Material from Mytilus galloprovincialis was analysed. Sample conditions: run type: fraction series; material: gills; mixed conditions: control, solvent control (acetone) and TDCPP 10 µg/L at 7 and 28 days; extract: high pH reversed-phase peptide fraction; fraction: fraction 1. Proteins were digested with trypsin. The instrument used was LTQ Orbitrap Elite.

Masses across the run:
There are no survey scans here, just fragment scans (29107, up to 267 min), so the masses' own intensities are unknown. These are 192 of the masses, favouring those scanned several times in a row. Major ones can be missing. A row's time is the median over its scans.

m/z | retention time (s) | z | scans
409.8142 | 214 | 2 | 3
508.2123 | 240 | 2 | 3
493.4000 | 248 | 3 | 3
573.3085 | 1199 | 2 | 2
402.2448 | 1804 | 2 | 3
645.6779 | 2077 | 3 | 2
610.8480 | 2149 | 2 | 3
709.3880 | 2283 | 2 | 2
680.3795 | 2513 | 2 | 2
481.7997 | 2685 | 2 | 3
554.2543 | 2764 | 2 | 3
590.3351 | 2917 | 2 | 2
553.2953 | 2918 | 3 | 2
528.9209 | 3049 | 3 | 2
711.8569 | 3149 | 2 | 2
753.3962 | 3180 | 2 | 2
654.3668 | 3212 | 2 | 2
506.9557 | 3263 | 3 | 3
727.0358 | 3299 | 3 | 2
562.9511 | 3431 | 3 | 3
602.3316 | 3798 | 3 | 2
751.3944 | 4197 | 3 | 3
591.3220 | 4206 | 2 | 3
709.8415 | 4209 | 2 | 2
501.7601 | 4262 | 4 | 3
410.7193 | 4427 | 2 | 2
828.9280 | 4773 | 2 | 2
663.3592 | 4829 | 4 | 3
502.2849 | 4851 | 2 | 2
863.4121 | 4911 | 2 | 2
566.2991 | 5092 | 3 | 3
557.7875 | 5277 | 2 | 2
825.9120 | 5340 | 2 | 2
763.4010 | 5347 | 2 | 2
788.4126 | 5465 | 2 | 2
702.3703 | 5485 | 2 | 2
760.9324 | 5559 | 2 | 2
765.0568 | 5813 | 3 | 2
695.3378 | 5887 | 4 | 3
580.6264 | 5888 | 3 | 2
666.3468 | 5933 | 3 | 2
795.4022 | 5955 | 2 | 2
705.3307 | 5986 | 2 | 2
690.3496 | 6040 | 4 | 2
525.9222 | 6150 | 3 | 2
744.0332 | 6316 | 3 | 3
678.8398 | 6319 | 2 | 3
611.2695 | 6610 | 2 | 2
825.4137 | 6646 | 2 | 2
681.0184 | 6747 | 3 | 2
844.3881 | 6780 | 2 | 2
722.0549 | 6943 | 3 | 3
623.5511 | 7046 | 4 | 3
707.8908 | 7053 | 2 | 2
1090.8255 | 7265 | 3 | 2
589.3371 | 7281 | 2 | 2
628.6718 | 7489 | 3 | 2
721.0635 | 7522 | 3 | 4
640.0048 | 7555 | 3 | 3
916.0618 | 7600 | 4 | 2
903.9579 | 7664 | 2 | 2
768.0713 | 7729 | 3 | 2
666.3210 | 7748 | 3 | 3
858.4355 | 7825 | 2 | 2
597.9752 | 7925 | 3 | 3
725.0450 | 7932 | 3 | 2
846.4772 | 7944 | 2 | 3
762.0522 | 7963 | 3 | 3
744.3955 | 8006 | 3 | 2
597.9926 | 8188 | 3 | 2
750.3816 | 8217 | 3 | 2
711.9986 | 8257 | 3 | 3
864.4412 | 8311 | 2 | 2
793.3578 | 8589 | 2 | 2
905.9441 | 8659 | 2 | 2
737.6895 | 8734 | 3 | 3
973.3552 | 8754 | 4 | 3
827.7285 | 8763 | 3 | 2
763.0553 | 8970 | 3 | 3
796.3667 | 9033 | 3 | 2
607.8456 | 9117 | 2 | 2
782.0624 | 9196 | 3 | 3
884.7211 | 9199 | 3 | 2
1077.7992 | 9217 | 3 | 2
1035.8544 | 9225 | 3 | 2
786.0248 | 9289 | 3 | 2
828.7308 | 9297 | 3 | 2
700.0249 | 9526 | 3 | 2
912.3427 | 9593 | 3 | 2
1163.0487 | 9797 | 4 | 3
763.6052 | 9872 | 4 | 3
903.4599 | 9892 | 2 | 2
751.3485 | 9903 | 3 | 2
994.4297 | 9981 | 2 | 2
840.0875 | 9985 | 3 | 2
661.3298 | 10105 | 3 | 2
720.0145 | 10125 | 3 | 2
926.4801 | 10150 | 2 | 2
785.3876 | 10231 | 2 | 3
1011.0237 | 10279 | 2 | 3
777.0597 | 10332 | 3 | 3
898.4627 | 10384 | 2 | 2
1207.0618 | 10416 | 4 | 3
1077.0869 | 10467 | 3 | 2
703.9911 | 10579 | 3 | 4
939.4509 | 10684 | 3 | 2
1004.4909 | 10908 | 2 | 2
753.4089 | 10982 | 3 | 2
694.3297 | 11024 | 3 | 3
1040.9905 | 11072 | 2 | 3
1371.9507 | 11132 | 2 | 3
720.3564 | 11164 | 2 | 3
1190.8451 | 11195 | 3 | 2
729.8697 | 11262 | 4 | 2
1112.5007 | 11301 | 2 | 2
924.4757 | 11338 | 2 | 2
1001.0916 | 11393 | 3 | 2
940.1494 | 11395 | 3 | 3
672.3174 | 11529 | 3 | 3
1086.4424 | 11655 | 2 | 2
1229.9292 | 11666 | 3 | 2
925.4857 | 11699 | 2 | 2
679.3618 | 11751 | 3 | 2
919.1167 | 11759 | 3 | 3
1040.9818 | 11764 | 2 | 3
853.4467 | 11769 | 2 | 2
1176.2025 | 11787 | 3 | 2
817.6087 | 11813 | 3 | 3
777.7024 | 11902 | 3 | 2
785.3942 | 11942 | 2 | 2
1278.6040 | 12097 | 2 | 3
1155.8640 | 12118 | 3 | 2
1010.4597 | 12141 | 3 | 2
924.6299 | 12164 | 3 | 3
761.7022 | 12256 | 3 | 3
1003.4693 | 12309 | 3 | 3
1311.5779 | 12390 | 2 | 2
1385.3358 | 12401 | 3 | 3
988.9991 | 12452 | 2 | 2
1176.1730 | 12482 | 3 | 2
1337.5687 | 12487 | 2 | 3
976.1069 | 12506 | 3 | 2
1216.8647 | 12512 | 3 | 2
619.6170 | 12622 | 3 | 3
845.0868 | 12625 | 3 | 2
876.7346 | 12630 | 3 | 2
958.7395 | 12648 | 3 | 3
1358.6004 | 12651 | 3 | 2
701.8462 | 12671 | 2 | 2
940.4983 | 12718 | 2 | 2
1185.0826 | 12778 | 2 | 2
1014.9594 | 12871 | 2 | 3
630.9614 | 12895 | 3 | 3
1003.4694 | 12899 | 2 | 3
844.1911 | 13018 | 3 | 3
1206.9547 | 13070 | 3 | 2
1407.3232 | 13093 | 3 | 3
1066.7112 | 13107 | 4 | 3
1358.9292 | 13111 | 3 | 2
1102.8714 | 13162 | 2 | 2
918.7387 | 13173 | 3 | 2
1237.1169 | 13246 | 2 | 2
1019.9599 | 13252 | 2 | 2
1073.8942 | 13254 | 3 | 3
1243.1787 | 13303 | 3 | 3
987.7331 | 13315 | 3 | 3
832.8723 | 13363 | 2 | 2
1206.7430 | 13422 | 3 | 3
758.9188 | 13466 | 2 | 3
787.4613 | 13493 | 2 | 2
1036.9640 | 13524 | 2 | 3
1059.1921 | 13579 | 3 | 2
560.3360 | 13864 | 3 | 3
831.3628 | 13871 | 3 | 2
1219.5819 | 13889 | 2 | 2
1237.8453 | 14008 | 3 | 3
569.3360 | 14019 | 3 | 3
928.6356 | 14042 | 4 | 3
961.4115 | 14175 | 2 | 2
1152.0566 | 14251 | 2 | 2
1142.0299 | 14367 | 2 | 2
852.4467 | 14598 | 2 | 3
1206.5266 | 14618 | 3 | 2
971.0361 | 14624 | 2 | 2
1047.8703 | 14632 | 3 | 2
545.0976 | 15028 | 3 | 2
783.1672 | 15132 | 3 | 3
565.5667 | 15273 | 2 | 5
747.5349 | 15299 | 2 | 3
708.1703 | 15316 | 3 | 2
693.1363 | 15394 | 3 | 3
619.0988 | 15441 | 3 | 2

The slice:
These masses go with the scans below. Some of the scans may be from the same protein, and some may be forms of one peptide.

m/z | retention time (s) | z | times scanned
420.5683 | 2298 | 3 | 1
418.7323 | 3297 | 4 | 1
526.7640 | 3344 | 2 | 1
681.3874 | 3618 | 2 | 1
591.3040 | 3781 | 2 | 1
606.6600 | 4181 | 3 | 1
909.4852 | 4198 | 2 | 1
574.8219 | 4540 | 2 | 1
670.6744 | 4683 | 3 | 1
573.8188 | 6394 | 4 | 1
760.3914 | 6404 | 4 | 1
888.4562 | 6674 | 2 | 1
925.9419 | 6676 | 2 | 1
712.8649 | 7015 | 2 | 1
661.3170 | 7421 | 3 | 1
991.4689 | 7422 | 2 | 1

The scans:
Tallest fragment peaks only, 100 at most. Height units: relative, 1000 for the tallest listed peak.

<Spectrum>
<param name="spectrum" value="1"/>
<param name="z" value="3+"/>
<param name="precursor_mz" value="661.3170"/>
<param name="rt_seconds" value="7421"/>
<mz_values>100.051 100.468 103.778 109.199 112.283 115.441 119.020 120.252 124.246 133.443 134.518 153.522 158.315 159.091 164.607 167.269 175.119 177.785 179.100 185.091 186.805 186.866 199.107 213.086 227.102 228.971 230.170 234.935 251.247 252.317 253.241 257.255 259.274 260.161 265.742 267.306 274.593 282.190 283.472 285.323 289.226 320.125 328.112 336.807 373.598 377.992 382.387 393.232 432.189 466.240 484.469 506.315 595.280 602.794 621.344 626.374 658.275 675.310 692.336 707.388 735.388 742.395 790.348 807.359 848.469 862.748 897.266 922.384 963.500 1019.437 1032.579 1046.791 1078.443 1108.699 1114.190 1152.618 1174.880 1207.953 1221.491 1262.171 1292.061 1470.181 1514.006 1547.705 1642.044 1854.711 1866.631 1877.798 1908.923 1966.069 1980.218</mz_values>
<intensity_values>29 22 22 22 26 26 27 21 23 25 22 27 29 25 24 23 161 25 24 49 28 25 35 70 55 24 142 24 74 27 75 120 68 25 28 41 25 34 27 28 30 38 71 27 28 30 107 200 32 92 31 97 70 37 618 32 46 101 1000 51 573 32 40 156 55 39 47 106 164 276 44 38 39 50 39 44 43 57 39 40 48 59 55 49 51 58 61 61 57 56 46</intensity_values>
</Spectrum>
Proposed peptide: (tmt)-YIDNIDPDDPEYQR 99%
From: Adducin (MGAL_10B092214, A0A8B6HF54)
Ions assigned:
y1	175.119
int DP-CO	185.091
int PE-CO	199.107
int DP	213.086
int PE	227.102
whole tag	230.170
int DPD	328.112
b1	393.232
y3	466.240
b2	506.315
y4	595.280
b3	621.344
y5-NH3	675.310
y5	692.336
a4	707.388
b4	735.388
y6	807.359
b5	848.469
y7	922.384
b6	963.500
y8	1019.437

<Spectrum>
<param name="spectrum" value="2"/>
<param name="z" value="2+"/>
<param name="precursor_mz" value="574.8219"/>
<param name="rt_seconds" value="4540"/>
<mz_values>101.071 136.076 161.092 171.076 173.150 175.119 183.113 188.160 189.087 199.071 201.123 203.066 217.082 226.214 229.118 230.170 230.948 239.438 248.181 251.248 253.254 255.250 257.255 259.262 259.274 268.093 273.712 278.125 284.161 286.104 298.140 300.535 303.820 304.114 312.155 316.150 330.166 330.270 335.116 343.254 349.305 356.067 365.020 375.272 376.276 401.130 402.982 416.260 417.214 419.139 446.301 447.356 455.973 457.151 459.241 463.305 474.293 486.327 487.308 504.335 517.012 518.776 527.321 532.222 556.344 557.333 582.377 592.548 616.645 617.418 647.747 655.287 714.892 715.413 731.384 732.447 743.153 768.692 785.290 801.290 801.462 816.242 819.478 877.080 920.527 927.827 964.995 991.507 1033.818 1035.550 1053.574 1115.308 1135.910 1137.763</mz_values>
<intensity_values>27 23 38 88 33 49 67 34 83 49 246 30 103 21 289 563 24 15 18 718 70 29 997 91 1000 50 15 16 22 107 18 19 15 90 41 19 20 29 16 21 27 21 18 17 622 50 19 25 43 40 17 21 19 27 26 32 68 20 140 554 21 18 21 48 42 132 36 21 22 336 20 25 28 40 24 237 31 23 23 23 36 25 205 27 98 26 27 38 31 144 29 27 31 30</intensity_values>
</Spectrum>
Proposed peptide: IDTSDLQK(tmt) 99%
From: Secretory carrier-associated membrane protein (MGAL_10B060579, A0A8B6C9U9)
Ions assigned:
immonium Q	101.071
a2	201.123
b2	229.118
whole tag	230.170
int DTS-H2O	286.104
int SDL-H2O	298.140
int DTS	304.114
b3-H2O	312.155
int SDL	316.150
b3	330.166
y1	376.276
int DTSD	419.139
y2-H2O	486.327
y2-NH3	487.308
y2	504.335
b5	532.222
y3	617.418
y4-NH3	715.413
y4	732.447
y5-H2O	801.462
y5	819.478
y6	920.527
y7	1035.550

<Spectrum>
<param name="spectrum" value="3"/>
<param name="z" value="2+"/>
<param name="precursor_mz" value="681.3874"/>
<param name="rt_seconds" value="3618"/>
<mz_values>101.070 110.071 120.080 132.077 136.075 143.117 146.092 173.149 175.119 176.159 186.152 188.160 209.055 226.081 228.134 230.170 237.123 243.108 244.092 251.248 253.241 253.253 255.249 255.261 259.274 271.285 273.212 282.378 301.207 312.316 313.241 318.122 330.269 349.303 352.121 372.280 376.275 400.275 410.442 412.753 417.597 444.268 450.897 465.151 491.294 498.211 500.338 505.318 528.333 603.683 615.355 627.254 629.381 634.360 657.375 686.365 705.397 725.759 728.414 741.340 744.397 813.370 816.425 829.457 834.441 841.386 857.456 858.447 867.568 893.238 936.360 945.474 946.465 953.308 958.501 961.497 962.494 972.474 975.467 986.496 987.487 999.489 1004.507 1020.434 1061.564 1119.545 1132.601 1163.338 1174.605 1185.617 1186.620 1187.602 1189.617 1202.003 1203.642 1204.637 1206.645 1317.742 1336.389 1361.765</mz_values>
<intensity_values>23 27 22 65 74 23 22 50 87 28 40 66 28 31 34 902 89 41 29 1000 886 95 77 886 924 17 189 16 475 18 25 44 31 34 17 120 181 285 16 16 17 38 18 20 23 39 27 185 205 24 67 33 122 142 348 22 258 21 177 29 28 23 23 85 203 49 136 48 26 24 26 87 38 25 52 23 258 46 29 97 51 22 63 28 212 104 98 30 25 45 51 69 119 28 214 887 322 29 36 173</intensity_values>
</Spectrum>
Proposed peptide: (tmt)-AVQEAEEK(tmt) 99%
From: Trichohyalin-plectin-homology domain-containing protein (MGAL_10B032297, A0A8B6CA14)
Ions assigned:
immonium Q	101.070
whole tag	230.170
a1	273.212
b1	301.207
a2	372.280
y1	376.275
b2	400.275
a3	500.338
y2	505.318
b3	528.333
a4	629.381
y3	634.360
b4	657.375
y4	705.397
b5	728.414
y5-H2O	816.425
a6	829.457
y5	834.441
b6	857.456
y6-NH3	945.474
a7	958.501
y6	962.494
b7	986.496
y7	1061.564
precursor	1361.765

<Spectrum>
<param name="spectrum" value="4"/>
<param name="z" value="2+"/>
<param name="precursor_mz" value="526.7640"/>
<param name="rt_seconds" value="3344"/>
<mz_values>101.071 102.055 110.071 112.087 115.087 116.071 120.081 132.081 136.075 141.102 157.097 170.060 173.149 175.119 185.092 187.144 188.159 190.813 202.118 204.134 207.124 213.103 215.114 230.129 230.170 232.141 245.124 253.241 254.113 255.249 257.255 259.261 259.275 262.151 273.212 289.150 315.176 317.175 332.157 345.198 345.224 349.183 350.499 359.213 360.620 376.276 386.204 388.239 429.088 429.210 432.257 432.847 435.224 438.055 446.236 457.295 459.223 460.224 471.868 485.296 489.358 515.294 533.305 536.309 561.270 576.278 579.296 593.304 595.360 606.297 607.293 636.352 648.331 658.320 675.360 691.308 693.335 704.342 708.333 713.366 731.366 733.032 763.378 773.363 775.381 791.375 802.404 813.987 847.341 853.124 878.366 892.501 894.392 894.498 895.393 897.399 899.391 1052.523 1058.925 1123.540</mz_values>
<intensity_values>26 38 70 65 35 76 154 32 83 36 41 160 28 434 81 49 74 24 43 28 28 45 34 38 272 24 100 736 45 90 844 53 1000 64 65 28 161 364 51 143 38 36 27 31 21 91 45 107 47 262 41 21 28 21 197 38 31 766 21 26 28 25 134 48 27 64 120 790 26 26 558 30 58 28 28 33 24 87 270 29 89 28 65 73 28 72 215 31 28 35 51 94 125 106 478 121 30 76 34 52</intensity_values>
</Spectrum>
Proposed peptide: (tmt)-DDFPSSR 98%
From: Heterogeneous nuclear ribonucleoprotein G (MGAL_10B022968, A0A8B6DM48)
Ions assigned:
immonium R-NH3	112.087
immonium F	120.081
y1	175.119
whole tag	230.170
y2-NH3	245.124
y2	262.151
y3-NH3	332.157
b1	345.198
y3	349.183
y4-NH3	429.210
y4	446.236
b2	460.224
y5-NH3	576.278
a3	579.296
y5	593.304
b3	607.293
y6-NH3	691.308
b4	704.342
y6	708.333
a5	763.378
b5-H2O	773.363
b5	791.375
precursor	1052.523

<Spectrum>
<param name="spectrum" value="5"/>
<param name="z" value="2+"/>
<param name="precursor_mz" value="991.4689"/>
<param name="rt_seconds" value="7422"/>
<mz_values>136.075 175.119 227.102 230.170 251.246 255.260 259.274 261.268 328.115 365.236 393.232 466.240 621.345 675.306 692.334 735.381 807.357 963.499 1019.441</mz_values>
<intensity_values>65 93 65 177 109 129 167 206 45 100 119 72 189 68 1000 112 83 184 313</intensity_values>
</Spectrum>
The same neutral mass as scan 1, at another charge and at about the same time. The peaks in common include that scan's b3, b4, b6, y1, y3, y5, y6 and y8.
Proposed peptide: (tmt)-YIDNIDPDDPEYQR 99%
From: Adducin (MGAL_10B092214, A0A8B6HF54)
Ions assigned:
immonium Y	136.075
y1	175.119
int PE	227.102
whole tag	230.170
int DPD	328.115
a1	365.236
b1	393.232
y3	466.240
b3	621.345
y5-NH3	675.306
y5	692.334
b4	735.381
y6	807.357
b6	963.499
y8	1019.441

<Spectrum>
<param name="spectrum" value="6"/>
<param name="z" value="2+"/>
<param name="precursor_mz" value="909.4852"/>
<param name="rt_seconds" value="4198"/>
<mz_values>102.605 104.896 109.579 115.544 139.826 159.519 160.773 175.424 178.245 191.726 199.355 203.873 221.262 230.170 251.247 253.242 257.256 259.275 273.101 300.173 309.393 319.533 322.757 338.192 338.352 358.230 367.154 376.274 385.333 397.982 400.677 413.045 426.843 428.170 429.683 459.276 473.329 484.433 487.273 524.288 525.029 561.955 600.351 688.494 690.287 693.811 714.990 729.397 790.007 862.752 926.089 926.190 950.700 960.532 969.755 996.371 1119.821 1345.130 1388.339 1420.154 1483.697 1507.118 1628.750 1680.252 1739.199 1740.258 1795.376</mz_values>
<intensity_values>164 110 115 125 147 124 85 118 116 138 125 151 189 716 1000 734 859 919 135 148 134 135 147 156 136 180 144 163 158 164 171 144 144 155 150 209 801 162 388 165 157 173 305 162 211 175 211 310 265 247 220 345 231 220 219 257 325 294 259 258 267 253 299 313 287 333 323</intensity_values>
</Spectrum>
Proposed peptide: (tmt)-QELEESGTQNPK(tmt) 99%
From: Adducin (MGAL_10B092214, A0A8B6HF54)
Ions assigned:
whole tag	230.170
b1	358.230
y1	376.274
a2	459.276
y2	473.329
b2	487.273
b3	600.351
b4	729.397
y7	960.532

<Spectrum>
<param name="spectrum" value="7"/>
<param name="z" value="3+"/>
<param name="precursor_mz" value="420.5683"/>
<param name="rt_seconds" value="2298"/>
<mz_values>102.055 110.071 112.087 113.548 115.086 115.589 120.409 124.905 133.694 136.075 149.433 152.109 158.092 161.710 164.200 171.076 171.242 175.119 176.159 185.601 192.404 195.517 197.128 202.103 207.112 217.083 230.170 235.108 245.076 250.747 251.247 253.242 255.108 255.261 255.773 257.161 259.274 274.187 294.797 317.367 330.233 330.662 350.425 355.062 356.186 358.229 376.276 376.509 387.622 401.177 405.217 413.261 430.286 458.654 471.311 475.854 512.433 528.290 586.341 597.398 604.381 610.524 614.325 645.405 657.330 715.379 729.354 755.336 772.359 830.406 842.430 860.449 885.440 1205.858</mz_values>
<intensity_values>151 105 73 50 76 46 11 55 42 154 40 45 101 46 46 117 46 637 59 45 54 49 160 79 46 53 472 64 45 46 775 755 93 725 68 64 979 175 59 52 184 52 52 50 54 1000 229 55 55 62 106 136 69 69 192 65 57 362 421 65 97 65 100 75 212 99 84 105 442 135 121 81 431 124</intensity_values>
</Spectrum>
Proposed peptide: (tmt)-QIDEDRVR 99%
From: Trichohyalin-plectin-homology domain-containing protein (MGAL_10B032297, A0A8B6CA14)
Ions assigned:
immonium E	102.055
immonium R-NH3	112.087
y1-NH3	158.092
y1	175.119
whole tag	230.170
y2-NH3	257.161
y2	274.187
a1	330.233
b1	358.229
int EDR	401.177
y3-NH3	413.261
y3	430.286
b2	471.311
y4-NH3	528.290
b3	586.341
y5-NH3	657.330
b4	715.379
y6-NH3	772.359
b5	830.406
y7-NH3	885.440

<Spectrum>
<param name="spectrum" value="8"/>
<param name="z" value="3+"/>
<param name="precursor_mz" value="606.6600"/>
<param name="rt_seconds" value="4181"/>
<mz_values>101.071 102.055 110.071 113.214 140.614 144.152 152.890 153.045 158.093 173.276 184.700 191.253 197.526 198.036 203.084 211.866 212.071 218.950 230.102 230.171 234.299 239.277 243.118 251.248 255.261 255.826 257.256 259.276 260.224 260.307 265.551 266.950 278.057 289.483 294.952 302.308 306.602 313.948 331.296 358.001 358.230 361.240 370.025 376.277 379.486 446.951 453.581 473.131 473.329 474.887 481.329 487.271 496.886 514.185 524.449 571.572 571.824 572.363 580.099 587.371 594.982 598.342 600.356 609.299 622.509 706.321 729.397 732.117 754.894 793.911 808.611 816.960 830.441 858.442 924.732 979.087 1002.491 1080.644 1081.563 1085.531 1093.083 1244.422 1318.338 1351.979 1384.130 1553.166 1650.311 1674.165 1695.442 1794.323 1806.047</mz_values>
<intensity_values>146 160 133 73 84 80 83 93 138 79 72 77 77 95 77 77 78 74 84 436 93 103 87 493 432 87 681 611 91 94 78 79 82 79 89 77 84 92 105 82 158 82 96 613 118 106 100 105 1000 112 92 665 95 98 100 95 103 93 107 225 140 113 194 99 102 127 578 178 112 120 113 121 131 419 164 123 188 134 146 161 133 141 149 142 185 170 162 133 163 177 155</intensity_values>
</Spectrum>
Same neutral mass as scan 6, at another charge and at about the same time. Shared peaks include scan 6's b1, b2, b3, b4, y1 and y2.
Proposed peptide: (tmt)-QELEESGTQNPK(tmt) 99%
From: Adducin (MGAL_10B092214, A0A8B6HF54)
Ions assigned:
immonium Q	101.071
immonium E	102.055
whole tag	230.171
b1	358.230
y1	376.277
y2	473.329
b2	487.271
a3	572.363
y3	587.371
b3	600.356
b4	729.397
a5	830.441
b5	858.442
b7	1002.491
b8-H2O	1085.531

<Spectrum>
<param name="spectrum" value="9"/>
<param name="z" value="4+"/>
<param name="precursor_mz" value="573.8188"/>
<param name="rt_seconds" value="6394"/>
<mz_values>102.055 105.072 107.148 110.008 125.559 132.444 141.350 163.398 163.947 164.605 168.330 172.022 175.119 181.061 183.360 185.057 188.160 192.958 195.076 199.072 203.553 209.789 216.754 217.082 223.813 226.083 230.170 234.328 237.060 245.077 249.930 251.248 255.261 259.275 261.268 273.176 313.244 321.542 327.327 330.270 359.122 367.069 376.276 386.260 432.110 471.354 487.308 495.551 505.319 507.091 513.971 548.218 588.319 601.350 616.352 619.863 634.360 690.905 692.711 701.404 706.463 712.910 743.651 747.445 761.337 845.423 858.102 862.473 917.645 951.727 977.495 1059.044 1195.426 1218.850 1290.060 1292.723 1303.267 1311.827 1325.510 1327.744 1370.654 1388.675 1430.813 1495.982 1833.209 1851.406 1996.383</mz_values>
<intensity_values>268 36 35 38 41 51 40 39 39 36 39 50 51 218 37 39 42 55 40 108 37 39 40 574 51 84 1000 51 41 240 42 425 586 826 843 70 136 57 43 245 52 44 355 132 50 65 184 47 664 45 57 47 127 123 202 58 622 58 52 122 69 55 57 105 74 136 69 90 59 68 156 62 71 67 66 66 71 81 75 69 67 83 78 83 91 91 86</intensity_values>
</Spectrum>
Proposed peptide: DENEK(tmt)LK(tmt)DDLEEK(tmt) 99%
From: Tropomyosin (MGAL_10B038529, A0A8B6F9E9)
Ions assigned:
immonium E	102.055
a2	217.082
whole tag	230.170
b2	245.077
b3	359.122
y1	376.276
y2-H2O	487.308
y2	505.319
int K(tmt)DD	588.319
int NEK(tmt)	601.350
y3-H2O	616.352
y3	634.360
int LK(tmt)DD	701.404
y4	747.445
b5	845.423
y5	862.473
y6	977.495

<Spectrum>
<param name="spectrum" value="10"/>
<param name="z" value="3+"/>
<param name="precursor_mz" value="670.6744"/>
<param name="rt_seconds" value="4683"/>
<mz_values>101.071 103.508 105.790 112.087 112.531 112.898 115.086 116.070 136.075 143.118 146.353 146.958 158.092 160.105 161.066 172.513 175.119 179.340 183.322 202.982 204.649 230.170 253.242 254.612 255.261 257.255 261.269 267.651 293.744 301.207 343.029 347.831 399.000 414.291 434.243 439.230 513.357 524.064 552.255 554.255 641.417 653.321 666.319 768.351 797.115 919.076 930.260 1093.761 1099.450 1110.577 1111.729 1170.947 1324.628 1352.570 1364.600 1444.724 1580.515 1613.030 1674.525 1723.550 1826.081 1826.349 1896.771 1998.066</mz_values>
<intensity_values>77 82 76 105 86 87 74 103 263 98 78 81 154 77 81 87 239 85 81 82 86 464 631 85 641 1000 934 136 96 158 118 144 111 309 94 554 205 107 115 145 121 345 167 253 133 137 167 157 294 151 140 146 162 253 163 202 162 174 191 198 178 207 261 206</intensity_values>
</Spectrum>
Proposed peptide: (tmt)-ALVQGGRDTDDVDYTR 99%
From: Annexin (MGAL_10B044679, A0A8B6DAC4)
Ions assigned:
immonium Q	101.071
immonium R-NH3	112.087
immonium Y	136.075
y1-NH3	158.092
y1	175.119
whole tag	230.170
b1	301.207
b2	414.291
y3	439.230
b3	513.357
y4	554.255
b4	641.417
y5	653.321
y6	768.351
y9	1099.450
y12-NH3	1352.570

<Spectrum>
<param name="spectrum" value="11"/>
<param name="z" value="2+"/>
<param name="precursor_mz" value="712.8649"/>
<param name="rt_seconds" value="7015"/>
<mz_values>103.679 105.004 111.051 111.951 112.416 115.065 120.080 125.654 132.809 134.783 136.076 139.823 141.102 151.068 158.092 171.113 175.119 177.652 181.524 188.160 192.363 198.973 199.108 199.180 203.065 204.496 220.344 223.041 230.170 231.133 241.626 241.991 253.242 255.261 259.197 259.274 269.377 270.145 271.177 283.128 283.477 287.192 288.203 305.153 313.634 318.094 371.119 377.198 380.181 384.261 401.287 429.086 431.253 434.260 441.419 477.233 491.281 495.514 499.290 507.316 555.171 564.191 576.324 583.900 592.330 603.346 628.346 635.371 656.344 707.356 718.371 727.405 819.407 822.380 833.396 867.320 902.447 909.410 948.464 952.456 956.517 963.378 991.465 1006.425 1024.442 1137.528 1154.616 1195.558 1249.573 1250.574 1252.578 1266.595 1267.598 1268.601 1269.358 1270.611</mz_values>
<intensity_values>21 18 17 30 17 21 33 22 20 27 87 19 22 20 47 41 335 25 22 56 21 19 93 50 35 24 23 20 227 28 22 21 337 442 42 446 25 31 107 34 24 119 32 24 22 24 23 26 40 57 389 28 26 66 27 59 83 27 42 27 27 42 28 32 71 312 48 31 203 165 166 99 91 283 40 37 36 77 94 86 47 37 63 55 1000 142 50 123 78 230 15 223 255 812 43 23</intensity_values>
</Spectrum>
Proposed peptide: (tmt)-GFGTDDSDLIR 99%
From: Annexin (MGAL_10B044679, A0A8B6DAC4)
Ions assigned:
immonium F	120.080
y1-NH3	158.092
y1	175.119
int DS	203.065
whole tag	230.170
a1	259.197
y2-NH3	271.177
b1	287.192
y2	288.203
int DDS	318.094
y3-NH3	384.261
y3	401.287
b2	434.260
b3	491.281
y4-NH3	499.290
b4	592.330
y5	603.346
b5	707.356
y6	718.371
b6	822.380
y7	833.396
b7	909.410
y9	991.465
b8-H2O	1006.425
b8	1024.442
b9	1137.528

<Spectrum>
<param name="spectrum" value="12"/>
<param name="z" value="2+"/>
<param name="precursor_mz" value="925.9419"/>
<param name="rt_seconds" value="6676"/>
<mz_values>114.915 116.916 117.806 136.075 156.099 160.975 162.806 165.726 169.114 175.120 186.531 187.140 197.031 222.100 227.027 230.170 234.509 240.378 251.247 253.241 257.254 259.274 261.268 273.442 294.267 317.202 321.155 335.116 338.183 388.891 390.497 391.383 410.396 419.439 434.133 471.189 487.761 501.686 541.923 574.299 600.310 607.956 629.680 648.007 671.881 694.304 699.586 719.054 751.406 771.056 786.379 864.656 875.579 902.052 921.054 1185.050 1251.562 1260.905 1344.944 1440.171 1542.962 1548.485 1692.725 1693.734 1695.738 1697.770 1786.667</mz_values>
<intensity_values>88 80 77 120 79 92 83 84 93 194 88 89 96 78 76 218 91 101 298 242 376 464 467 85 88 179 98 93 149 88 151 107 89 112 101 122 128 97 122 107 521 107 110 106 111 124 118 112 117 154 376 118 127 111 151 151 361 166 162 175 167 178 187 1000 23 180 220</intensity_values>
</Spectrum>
Proposed peptide: (tmt)-SQETFQDADVYYR 99%
From: DEP domain-containing protein (MGAL_10B033962, A0A8B6E0F9)
Ions assigned:
immonium Y	136.075
y1	175.120
whole tag	230.170
b1	317.202
y2-NH3	321.155
y2	338.183
b3	574.299
y4	600.310
y6	786.379
b9	1251.562

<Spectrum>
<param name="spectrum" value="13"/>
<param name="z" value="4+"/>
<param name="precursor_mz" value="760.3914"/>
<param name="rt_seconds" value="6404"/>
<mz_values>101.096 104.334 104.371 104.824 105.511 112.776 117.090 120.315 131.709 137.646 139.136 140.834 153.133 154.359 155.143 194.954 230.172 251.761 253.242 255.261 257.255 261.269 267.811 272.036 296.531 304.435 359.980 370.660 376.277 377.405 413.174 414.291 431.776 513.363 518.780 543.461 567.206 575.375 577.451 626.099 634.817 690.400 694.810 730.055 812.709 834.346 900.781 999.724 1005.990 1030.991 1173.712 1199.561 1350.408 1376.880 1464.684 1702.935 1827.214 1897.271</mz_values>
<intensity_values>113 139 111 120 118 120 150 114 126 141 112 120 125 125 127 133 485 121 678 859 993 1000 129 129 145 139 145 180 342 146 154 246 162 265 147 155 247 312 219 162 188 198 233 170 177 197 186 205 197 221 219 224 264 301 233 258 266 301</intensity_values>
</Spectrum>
Proposed peptide: (tmt)-ALVQGGRDTDDVDYTRVEEDAQK(tmt) 90%
From: Annexin (MGAL_10B044679, A0A8B6DAC4)
Ions assigned:
whole tag	230.172
y1	376.277
b2	414.291
b3	513.363
y3	575.375
y4	690.400
y19²⁺	1199.561

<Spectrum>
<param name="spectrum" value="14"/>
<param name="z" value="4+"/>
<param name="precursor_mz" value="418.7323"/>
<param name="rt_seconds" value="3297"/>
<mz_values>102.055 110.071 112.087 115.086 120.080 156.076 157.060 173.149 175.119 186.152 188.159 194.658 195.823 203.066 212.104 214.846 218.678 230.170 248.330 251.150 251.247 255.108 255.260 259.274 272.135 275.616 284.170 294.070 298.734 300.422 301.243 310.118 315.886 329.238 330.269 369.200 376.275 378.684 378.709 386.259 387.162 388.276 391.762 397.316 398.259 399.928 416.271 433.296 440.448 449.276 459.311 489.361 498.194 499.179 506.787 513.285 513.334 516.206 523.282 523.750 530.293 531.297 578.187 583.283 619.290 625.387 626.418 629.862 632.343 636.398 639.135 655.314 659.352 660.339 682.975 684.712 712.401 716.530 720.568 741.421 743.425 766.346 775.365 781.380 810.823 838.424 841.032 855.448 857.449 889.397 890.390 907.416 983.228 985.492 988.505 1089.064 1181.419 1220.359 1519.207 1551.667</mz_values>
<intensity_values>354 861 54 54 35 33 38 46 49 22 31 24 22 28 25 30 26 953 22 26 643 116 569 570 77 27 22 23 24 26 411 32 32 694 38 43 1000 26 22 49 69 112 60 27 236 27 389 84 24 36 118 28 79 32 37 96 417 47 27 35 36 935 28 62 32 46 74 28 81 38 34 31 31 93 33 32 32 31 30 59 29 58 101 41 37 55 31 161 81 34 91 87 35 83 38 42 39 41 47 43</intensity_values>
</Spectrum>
Proposed peptide: (tmt)-VSDEDDRIHK(tmt) 99%
From: Trichohyalin-plectin-homology domain-containing protein (MGAL_10B032297, A0A8B6CA14)
Ions assigned:
immonium E	102.055
immonium H	110.071
immonium R-NH3	112.087
int SD	203.066
whole tag	230.170
int IH	251.150
int DR	272.135
a1	301.243
b1	329.238
y1	376.275
int DDR	387.162
a2	388.276
y4²⁺	391.762
b2-H2O	398.259
b2	416.271
y5²⁺	449.276
y6²⁺	506.787
b3-H2O	513.285
y2	513.334
int EDDR	516.206
b7²⁺	523.750
b3	531.297
y3	626.418
a4	632.343
b4	660.339
b5	775.365
b6	890.390

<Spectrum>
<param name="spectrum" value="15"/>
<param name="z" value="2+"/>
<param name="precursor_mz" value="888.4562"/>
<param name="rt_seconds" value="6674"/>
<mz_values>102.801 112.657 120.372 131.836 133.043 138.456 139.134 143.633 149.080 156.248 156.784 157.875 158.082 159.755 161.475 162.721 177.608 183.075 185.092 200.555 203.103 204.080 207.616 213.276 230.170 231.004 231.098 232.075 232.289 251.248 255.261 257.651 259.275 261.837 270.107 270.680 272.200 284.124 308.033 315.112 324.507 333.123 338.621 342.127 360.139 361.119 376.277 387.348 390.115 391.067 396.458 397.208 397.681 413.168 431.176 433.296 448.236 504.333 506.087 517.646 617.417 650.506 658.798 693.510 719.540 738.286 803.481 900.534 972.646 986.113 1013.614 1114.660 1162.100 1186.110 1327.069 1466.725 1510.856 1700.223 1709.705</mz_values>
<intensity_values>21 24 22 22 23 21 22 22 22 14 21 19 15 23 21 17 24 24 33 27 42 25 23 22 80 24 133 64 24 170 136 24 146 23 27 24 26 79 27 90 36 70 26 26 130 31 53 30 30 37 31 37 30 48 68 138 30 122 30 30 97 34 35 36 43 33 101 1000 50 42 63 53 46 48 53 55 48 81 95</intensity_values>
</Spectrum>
Proposed peptide: TEEAC(cam)ATLPGELAGK(tmt) 99%
From: Creatine kinase (MGAL_10B039074, A0A8B6G3F1)
Ions assigned:
immonium C(cam)	133.043
a2	203.103
int AC(cam)-CO	204.080
whole tag	230.170
b2	231.098
int AC(cam)	232.075
int PGE	284.124
int C(cam)AT-H2O	315.112
int C(cam)AT	333.123
b3-H2O	342.127
b3	360.139
int EAC(cam)	361.119
y1	376.277
int LPGE	397.208
b4-H2O	413.168
b4	431.176
y2	433.296
y3	504.333
y4	617.417
y6	803.481
y7	900.534
y8	1013.614
y9	1114.660

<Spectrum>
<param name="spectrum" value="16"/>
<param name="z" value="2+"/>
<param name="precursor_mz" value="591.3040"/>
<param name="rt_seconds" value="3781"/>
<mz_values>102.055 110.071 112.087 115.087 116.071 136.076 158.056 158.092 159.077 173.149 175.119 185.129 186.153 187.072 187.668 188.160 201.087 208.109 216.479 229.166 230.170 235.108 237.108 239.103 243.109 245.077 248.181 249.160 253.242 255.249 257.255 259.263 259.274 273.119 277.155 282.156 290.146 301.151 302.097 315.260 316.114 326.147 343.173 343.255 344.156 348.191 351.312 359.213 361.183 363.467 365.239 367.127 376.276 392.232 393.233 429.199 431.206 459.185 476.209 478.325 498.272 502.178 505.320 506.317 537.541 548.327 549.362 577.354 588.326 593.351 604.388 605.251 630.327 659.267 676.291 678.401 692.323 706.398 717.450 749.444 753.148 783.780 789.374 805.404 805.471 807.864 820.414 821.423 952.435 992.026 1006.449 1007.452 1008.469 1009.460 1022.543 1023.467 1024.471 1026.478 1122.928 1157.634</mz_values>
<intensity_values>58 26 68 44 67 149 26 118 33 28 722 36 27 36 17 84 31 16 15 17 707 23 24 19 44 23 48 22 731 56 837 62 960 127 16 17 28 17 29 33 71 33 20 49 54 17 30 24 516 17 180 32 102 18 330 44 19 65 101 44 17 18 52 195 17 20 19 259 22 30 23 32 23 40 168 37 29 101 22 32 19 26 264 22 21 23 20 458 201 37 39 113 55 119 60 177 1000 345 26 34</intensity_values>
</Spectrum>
Proposed peptide: (tmt)-YIAEDADR 99%
From: Tropomyosin (MGAL_10B038529, A0A8B6F9E9)
Ions assigned:
immonium E	102.055
immonium R-NH3	112.087
immonium Y	136.076
y1-NH3	158.092
y1	175.119
whole tag	230.170
y2-NH3	273.119
y2	290.146
int DAD	302.097
int AED	316.114
y3-H2O	343.173
y3-NH3	344.156
y3	361.183
a1	365.239
b1	393.233
int IAED	429.199
y4-NH3	459.185
y4	476.209
a2	478.325
b2	506.317
a3	549.362
b3	577.354
y5	605.251
y6-NH3	659.267
y6	676.291
a4	678.401
b4	706.398
y7	789.374
b5	821.423

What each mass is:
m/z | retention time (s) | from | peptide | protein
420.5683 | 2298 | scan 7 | (tmt)-QIDEDRVR | Trichohyalin-plectin-homology domain-containing protein (A0A8B6CA14)
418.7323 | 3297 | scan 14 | (tmt)-VSDEDDRIHK(tmt) | Trichohyalin-plectin-homology domain-containing protein (A0A8B6CA14)
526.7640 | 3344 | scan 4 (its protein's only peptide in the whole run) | (tmt)-DDFPSSR | Heterogeneous nuclear ribonucleoprotein G (A0A8B6DM48) (rests on one peptide)
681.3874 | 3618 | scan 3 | (tmt)-AVQEAEEK(tmt) | Trichohyalin-plectin-homology domain-containing protein (A0A8B6CA14)
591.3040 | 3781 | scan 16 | (tmt)-YIAEDADR | Tropomyosin (A0A8B6F9E9)
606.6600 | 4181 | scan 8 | (tmt)-QELEESGTQNPK(tmt) | Adducin (A0A8B6HF54)
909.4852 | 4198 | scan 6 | (tmt)-QELEESGTQNPK(tmt) | Adducin (A0A8B6HF54)
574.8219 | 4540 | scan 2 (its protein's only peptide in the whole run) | IDTSDLQK(tmt) | Secretory carrier-associated membrane protein (A0A8B6C9U9) (rests on one peptide)
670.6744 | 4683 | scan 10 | (tmt)-ALVQGGRDTDDVDYTR | Annexin (A0A8B6DAC4)
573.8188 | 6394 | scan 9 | DENEK(tmt)LK(tmt)DDLEEK(tmt) | Tropomyosin (A0A8B6F9E9)
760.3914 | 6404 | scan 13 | (tmt)-ALVQGGRDTDDVDYTRVEEDAQK(tmt) | Annexin (A0A8B6DAC4)
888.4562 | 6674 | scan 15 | TEEAC(cam)ATLPGELAGK(tmt) | Creatine kinase (A0A8B6G3F1)
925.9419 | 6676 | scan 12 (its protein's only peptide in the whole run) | (tmt)-SQETFQDADVYYR | DEP domain-containing protein (A0A8B6E0F9) (rests on one peptide)
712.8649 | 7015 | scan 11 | (tmt)-GFGTDDSDLIR | Annexin (A0A8B6DAC4)
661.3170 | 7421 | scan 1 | (tmt)-YIDNIDPDDPEYQR | Adducin (A0A8B6HF54)
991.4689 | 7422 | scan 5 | (tmt)-YIDNIDPDDPEYQR | Adducin (A0A8B6HF54)

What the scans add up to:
- Scans 1, 5, 6 and 8: 2 peptides of Adducin (MGAL_10B092214, A0A8B6HF54). These scans cover residues 16-29 and 449-460 of its 956 residues.
- Scans 3, 7 and 14: 3 peptides of Trichohyalin-plectin-homology domain-containing protein (MGAL_10B032297, A0A8B6CA14). These scans cover residues 57-64 and 336-353 of its 552 residues.
- Scans 9 and 16: 2 peptides of Tropomyosin (MGAL_10B038529, A0A8B6F9E9). These scans cover residues 22-34 and 120-127 of its 251 residues.
- Scans 10, 11 and 13: 3 peptides of Annexin (MGAL_10B044679, A0A8B6DAC4). These scans cover residues 141-163 and 247-257 of its 306 residues.